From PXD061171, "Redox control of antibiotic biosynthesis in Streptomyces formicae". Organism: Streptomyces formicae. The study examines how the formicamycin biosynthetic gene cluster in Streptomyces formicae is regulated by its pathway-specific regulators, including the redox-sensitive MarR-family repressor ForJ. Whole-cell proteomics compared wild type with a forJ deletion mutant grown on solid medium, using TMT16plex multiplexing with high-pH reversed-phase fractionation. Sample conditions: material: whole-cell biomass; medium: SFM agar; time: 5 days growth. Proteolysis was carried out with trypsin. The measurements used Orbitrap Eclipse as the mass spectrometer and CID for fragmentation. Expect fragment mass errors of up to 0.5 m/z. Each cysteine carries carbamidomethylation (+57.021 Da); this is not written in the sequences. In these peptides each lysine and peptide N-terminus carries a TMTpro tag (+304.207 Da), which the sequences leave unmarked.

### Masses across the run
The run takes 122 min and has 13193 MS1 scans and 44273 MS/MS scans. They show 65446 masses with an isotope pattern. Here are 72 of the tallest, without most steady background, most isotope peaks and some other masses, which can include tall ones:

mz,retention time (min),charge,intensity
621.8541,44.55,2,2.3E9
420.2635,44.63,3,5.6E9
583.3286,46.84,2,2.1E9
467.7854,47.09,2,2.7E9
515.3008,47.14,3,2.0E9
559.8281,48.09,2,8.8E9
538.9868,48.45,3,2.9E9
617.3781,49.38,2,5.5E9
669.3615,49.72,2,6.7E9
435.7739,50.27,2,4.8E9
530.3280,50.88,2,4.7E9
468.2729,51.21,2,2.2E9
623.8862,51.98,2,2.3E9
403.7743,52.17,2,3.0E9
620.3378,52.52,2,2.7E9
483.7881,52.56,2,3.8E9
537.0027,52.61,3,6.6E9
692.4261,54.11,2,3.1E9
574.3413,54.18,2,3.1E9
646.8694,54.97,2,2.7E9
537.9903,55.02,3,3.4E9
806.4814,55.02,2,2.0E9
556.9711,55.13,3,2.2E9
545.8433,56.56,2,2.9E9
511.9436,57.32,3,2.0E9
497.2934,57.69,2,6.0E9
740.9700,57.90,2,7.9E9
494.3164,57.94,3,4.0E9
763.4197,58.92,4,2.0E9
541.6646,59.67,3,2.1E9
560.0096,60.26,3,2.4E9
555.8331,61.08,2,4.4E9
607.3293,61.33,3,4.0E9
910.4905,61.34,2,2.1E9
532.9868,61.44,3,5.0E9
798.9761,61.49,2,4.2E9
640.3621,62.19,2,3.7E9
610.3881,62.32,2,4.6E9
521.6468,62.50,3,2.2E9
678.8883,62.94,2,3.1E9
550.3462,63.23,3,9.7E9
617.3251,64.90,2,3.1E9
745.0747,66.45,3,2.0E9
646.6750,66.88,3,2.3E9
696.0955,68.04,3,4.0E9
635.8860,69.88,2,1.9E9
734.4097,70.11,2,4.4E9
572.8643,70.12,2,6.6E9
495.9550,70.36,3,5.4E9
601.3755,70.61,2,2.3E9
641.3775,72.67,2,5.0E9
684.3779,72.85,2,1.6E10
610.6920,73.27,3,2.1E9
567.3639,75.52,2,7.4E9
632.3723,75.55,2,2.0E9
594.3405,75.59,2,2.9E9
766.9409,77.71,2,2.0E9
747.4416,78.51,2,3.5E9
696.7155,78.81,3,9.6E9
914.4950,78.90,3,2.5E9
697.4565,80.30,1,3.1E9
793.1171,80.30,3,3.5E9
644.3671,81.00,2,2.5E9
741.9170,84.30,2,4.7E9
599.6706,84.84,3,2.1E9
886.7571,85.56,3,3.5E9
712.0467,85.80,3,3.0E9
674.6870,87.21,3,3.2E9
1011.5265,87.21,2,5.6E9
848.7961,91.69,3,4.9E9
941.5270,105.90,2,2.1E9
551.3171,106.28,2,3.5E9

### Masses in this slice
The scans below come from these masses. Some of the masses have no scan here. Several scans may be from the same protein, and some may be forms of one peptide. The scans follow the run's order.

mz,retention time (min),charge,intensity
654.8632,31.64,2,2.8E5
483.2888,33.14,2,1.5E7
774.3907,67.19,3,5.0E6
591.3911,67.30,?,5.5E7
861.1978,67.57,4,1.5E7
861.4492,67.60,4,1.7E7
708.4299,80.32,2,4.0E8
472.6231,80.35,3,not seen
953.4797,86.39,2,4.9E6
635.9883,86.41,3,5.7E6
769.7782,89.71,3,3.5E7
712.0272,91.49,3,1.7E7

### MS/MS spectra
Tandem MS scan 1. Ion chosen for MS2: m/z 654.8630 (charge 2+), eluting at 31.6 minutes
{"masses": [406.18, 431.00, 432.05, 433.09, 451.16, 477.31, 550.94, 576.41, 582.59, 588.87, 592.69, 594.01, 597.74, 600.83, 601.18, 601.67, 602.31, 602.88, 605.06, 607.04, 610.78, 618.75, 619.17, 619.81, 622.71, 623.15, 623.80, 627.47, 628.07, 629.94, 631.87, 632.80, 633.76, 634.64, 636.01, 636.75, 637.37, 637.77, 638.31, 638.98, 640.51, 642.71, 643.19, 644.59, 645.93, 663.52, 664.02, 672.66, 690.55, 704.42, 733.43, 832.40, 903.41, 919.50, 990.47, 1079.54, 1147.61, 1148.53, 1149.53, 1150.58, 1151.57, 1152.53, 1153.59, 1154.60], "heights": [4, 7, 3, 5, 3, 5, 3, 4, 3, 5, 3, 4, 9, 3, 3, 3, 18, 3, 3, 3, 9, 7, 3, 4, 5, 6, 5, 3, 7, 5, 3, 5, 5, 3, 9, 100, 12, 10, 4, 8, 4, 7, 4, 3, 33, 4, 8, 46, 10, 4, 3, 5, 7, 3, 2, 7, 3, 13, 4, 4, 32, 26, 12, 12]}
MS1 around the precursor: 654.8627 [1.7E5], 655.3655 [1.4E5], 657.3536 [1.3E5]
Explained peaks: 406.18 is b1, 576.41 is b3, 645.93 is precursor-H2O++, 704.42 is b4, 733.43 is y7, 903.41 is y9, 919.50 is b6, 990.47 is b7
Peptide candidates: {"TAVQQSASGR": "90%"}

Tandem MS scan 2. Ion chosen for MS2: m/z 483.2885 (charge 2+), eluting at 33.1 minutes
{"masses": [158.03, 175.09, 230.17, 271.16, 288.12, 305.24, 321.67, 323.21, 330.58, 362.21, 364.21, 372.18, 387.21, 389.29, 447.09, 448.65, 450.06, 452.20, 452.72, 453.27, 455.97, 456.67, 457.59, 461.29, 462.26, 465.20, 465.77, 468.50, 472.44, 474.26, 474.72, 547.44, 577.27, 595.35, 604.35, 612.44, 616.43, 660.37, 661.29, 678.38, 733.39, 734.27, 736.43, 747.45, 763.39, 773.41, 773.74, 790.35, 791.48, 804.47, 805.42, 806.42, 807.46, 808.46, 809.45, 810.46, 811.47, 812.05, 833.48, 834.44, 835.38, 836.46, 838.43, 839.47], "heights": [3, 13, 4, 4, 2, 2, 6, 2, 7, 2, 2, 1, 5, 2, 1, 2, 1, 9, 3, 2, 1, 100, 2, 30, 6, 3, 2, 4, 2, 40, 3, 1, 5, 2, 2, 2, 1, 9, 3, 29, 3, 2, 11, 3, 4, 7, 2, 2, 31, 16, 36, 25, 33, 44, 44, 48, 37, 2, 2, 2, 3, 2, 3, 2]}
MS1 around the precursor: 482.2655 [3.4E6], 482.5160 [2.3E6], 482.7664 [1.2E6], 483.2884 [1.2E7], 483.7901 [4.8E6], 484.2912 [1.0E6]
Explained peaks: 158.03 is y1-NH3, 175.09 is y1, 271.16 is y2-NH3, 362.21 is b1, 474.26 is precursor-H2O++, 577.27 is b4, 660.37 is b5-H2O, 661.29 is b5-H2O M+1, 678.38 is b5, 773.41 is b6-H2O, 791.48 is b6
Peptide candidates: {"GGGTTIR": "98%"}

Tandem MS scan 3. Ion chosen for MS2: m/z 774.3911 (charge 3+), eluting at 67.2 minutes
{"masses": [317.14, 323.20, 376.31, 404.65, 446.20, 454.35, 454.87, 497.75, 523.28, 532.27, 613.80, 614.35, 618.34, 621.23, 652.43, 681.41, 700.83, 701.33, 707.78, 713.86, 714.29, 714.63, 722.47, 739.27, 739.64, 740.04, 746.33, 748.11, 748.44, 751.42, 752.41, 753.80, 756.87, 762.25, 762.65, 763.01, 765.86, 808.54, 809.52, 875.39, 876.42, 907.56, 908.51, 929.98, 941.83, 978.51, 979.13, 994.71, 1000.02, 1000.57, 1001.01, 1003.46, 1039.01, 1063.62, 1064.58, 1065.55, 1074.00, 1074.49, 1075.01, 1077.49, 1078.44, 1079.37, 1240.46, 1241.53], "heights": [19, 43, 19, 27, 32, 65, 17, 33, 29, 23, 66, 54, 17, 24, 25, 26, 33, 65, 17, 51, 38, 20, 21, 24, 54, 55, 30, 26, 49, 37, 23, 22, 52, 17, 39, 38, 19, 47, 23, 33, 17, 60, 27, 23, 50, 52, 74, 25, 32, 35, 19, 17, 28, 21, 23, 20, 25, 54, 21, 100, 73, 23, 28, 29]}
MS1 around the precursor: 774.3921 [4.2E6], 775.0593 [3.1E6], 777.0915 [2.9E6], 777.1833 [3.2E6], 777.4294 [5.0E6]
Explained peaks: 317.14 is y3, 376.31 is b1, 446.20 is y4, 613.80 is b9-H2O++, 618.34 is y6, 621.23 is y11++, 652.43 is b3, 707.78 is y13++, 746.33 is y7, 751.42 is b4, 752.41 is b4 M+1, 808.54 is b5, 809.52 is b5 M+1, 875.39 is y8, 876.42 is y8 M+1, 907.56 is b6, 908.51 is b6 M+1, 1003.46 is b16++, 1039.01 is b17++, 1063.62 is b8-H2O, 1074.49 is b18++, 1077.49 is y10, 1078.44 is y10 M+1, 1240.46 is y11
Peptide candidates: {"ALYVGVSSYN(deam)SEQTAEAAR": "90%"}

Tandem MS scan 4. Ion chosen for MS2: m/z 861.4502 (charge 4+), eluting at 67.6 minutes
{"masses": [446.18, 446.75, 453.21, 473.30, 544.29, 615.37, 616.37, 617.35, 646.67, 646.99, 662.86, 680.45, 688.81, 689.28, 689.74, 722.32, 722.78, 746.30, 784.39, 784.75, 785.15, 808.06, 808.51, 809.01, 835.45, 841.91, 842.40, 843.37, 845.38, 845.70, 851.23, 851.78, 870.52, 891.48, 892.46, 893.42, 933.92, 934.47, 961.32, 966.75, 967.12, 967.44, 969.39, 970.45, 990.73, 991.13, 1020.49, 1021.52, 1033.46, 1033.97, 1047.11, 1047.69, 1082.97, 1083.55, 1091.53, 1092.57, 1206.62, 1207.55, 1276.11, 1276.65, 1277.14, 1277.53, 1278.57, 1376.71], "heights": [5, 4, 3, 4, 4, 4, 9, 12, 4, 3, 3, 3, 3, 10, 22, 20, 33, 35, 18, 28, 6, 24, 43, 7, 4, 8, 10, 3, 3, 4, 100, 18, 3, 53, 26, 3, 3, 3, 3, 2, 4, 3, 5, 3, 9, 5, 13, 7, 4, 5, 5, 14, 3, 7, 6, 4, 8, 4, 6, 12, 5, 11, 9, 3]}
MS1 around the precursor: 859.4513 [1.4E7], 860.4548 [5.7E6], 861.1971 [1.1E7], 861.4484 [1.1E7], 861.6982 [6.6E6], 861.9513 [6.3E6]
Explained peaks: 544.29 is y6, 688.81 is y14++, 689.74 is b15+++, 722.78 is b16+++, 746.30 is b17+++, 784.75 is b18+++, 808.51 is b19+++, 851.23 is b20+++, 891.48 is y9, 892.46 is y9 M+1, 990.73 is b24+++, 1020.49 is y10, 1021.52 is y10 M+1, 1033.46 is b15++, 1091.53 is y11, 1092.57 is y11 M+1, 1206.62 is y12, 1207.55 is y12 M+1, 1276.65 is b20++, 1376.71 is y14
Peptide candidates: {"RIEELHLETQNAQAQVADAEPSYAGLGAR selected as M+1": "80%", "RIEELHLETQN(deam)AQAQVADAEPSYAGLGAR": "10%"}
The extra dalton could be deamidation or an isotope peak.

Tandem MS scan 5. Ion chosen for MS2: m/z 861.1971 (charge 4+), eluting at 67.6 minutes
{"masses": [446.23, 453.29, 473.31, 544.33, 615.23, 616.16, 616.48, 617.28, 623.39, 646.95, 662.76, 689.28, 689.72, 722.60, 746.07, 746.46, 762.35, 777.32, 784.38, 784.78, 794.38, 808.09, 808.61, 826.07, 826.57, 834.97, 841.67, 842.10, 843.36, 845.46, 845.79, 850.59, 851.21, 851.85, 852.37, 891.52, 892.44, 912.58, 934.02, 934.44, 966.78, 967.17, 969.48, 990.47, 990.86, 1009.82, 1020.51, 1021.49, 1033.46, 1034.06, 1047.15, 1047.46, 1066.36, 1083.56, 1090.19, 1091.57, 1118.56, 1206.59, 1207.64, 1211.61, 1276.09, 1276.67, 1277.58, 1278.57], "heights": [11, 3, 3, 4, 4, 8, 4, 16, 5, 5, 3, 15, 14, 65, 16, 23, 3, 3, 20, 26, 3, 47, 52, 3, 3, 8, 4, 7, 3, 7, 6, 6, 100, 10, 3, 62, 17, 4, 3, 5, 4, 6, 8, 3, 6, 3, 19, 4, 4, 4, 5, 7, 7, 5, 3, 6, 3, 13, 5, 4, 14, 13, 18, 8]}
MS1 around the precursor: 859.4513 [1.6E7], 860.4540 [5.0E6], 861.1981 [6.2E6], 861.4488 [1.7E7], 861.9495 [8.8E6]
Explained peaks: 446.23 is y9++, 544.33 is y6, 689.28 is y7-H2O or y14++, 689.72 is b15+++, 722.60 is b16+++, 746.46 is b17+++, 784.78 is b18+++, 794.38 is y8, 808.09 is b19+++, 851.21 is b20+++, 891.52 is y9, 892.44 is y9 M+1, 1020.51 is y10, 1021.49 is y10 M+1, 1091.57 is y11, 1206.59 is y12, 1207.64 is y12 M+1, 1211.61 is b19++, 1276.09 is b20++, 1277.58 is y13, 1278.57 is y13 M+1
Peptide candidates: {"RIEELHLETQNAQAQVADAEPSYAGLGAR": "99%"}

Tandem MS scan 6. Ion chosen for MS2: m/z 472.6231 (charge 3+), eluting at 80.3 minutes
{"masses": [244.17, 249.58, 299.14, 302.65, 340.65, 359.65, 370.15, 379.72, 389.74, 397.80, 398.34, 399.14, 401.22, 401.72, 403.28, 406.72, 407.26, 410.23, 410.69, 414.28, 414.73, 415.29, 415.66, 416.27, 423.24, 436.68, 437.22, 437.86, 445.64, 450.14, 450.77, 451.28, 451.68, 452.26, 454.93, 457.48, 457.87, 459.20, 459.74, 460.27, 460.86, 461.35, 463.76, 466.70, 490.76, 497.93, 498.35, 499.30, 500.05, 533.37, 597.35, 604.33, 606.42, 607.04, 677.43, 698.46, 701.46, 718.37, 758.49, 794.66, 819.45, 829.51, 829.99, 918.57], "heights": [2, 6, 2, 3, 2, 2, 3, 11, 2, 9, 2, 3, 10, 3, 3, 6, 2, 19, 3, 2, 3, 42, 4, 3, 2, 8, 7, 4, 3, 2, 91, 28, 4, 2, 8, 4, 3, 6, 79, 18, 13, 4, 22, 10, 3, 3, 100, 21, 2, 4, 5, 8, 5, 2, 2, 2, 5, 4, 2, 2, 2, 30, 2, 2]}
Explained peaks: 397.80 is y7-H2O++, 401.22 is y3, 406.72 is y7++, 410.23 is b5++, 450.77 is b6-H2O++, 459.74 is b6++, 466.70 is precursor-H2O+++, 498.35 is y4, 499.30 is y4 M+1, 533.37 is b2, 597.35 is y5, 604.33 is b3, 698.46 is y6, 718.37 is b4, 819.45 is b5, 918.57 is b6
Peptide candidates: {"DLANTVPLLR": "99%"}

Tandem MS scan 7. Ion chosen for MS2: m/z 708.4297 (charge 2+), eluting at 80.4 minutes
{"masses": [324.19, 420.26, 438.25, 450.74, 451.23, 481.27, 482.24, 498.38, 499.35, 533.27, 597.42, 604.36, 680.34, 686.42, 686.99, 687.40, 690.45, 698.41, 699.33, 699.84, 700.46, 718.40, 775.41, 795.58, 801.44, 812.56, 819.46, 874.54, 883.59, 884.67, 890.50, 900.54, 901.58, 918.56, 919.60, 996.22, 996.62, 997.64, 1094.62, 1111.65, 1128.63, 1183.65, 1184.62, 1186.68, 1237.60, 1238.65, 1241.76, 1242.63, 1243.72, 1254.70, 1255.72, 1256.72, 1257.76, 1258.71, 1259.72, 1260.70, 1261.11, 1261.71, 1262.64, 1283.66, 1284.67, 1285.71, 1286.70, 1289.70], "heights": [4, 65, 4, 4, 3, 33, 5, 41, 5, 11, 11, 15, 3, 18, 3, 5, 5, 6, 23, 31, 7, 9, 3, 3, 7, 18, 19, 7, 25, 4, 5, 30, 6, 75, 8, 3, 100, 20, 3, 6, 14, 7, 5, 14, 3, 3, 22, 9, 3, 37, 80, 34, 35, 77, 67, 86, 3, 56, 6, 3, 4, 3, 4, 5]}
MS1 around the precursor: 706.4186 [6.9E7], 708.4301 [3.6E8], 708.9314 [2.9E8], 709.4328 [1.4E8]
Same neutral mass as scan 6, in a different charge state and at about the same time. Shared peaks include that scan's b2, b3, b4, b5, b6, y4, y5 and y6.
Explained peaks: 420.26 is b1, 498.38 is y4, 499.35 is y4 M+1, 533.27 is b2, 597.42 is y5, 604.36 is b3, 690.45 is a4, 698.41 is y6, 699.84 is precursor-H2O++, 718.40 is b4, 795.58 is y7-NH3, 801.44 is b5-H2O, 812.56 is y7, 819.46 is b5, 883.59 is y8, 884.67 is y8 M+1, 890.50 is a6, 900.54 is b6-H2O, 918.56 is b6, 919.60 is b6 M+1, 996.62 is y9, 997.64 is y9 M+1, 1111.65 is b8-NH3, 1128.63 is b8, 1241.76 is b9, 1242.63 is b9 M+1
Peptide candidates: {"DLANTVPLLR": "99%"}

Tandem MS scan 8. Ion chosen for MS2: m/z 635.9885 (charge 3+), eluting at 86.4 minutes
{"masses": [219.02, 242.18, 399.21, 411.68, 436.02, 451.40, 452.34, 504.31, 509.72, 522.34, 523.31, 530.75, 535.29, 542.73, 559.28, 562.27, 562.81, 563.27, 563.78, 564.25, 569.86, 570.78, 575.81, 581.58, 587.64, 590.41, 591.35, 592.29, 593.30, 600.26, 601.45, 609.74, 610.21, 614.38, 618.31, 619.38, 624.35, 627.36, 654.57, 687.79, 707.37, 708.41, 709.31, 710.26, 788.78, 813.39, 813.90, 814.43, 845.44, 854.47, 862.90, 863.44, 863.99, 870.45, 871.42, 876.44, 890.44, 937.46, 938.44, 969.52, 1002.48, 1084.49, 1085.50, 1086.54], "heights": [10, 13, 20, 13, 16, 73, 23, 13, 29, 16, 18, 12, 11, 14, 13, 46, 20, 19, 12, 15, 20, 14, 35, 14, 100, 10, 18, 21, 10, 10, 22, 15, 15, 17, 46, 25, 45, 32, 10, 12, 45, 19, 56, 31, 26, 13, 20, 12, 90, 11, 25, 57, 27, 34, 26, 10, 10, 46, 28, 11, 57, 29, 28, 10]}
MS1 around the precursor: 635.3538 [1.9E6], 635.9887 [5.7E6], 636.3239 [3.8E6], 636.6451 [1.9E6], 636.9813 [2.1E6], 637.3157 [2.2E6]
Explained peaks: 399.21 is y3, 411.68 is y6++, 542.73 is b7++, 562.27 is y4, 590.41 is b8-H2O++, 592.29 is b3, 593.30 is b3 M+1, 600.26 is y9++, 707.37 is b4 or y11++, 709.31 is y5, 710.26 is y5 M+1, 870.45 is b5, 937.46 is y7, 938.44 is y7 M+1, 969.52 is b6, 1084.49 is b7
Peptide candidates: {"MGVDYVDIFYSHR": "99%"}

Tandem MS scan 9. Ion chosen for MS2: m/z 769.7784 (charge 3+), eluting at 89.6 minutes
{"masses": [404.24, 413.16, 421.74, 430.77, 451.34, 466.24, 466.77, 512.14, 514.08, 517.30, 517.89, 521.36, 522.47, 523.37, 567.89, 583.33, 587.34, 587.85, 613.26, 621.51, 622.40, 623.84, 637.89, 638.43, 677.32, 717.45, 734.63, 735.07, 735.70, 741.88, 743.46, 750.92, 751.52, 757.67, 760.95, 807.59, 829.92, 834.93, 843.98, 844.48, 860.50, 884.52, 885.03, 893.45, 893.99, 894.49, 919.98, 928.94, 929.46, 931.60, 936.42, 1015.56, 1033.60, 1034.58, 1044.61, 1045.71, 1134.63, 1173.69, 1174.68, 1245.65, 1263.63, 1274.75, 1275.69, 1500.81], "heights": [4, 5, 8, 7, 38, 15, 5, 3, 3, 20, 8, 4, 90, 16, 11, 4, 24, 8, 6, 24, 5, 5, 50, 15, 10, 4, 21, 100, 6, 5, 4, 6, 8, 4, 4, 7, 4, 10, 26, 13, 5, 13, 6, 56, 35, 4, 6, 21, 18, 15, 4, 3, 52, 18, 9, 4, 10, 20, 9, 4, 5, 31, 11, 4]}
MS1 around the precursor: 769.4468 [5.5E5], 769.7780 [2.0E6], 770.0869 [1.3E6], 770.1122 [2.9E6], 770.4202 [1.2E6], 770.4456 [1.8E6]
Explained peaks: 451.34 is y1, 517.30 is y6++, 522.47 is y2, 523.37 is y2 M+1, 567.89 is y7++, 587.34 is b9++, 621.51 is y3, 622.40 is y3 M+1, 637.89 is b10++, 677.32 is b11-H2O++, 741.88 is b12-H2O++, 807.59 is y4, 834.93 is b13-H2O++, 843.98 is b13++, 860.50 is b6, 884.52 is b14-H2O++, 893.45 is b14++, 919.98 is b15-H2O++, 928.94 is b15++, 931.60 is b7, 936.42 is y5, 1015.56 is y6-H2O, 1033.60 is y6, 1034.58 is y6 M+1, 1044.61 is b8, 1045.71 is b8 M+1, 1134.63 is y7, 1173.69 is b9, 1174.68 is b9 M+1, 1245.65 is y8-H2O, 1263.63 is y8, 1274.75 is b10, 1275.69 is b10 M+1, 1500.81 is b12
Peptide candidates: {"VNLGTAALETPEWVAK": "99%"}

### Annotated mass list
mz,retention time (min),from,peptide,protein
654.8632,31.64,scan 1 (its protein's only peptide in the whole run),TAVQQSASGR,Putative DNA-binding protein (A0A291Q6G0) (rests on one peptide)
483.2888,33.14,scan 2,GGGTTIR,Uncharacterized protein (A0A291QE77)
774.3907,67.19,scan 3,ALYVGVSSYN(deam)SEQTAEAAR,Putative ion channel subunit (A0A291QED4)
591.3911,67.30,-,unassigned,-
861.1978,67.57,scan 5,RIEELHLETQNAQAQVADAEPSYAGLGAR,Putative cellulose-binding protein (A0A291QFZ4)
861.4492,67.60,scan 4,RIEELHLETQNAQAQVADAEPSYAGLGAR selected as M+1 (uncertain),Putative cellulose-binding protein (A0A291QFZ4)
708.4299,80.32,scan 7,DLANTVPLLR,Uncharacterized protein (A0A291QE77)
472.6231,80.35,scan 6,DLANTVPLLR,Uncharacterized protein (A0A291QE77)
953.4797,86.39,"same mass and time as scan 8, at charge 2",MGVDYVDIFYSHR,Putative ion channel subunit (A0A291QED4)
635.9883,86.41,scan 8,MGVDYVDIFYSHR,Putative ion channel subunit (A0A291QED4)
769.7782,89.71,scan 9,VNLGTAALETPEWVAK,priA
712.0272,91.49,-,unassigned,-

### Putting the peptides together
- Scans 2, 6 and 7: 2 peptides of Uncharacterized protein (KY5_5092c, A0A291QE77). These scans cover residues 243-252 and 270-276 of its 326 residues.
- Scans 3 and 8: 2 peptides of Putative ion channel subunit (KY5_5152c, A0A291QED4). These scans cover residues 141-153 and 176-194 of its 355 residues.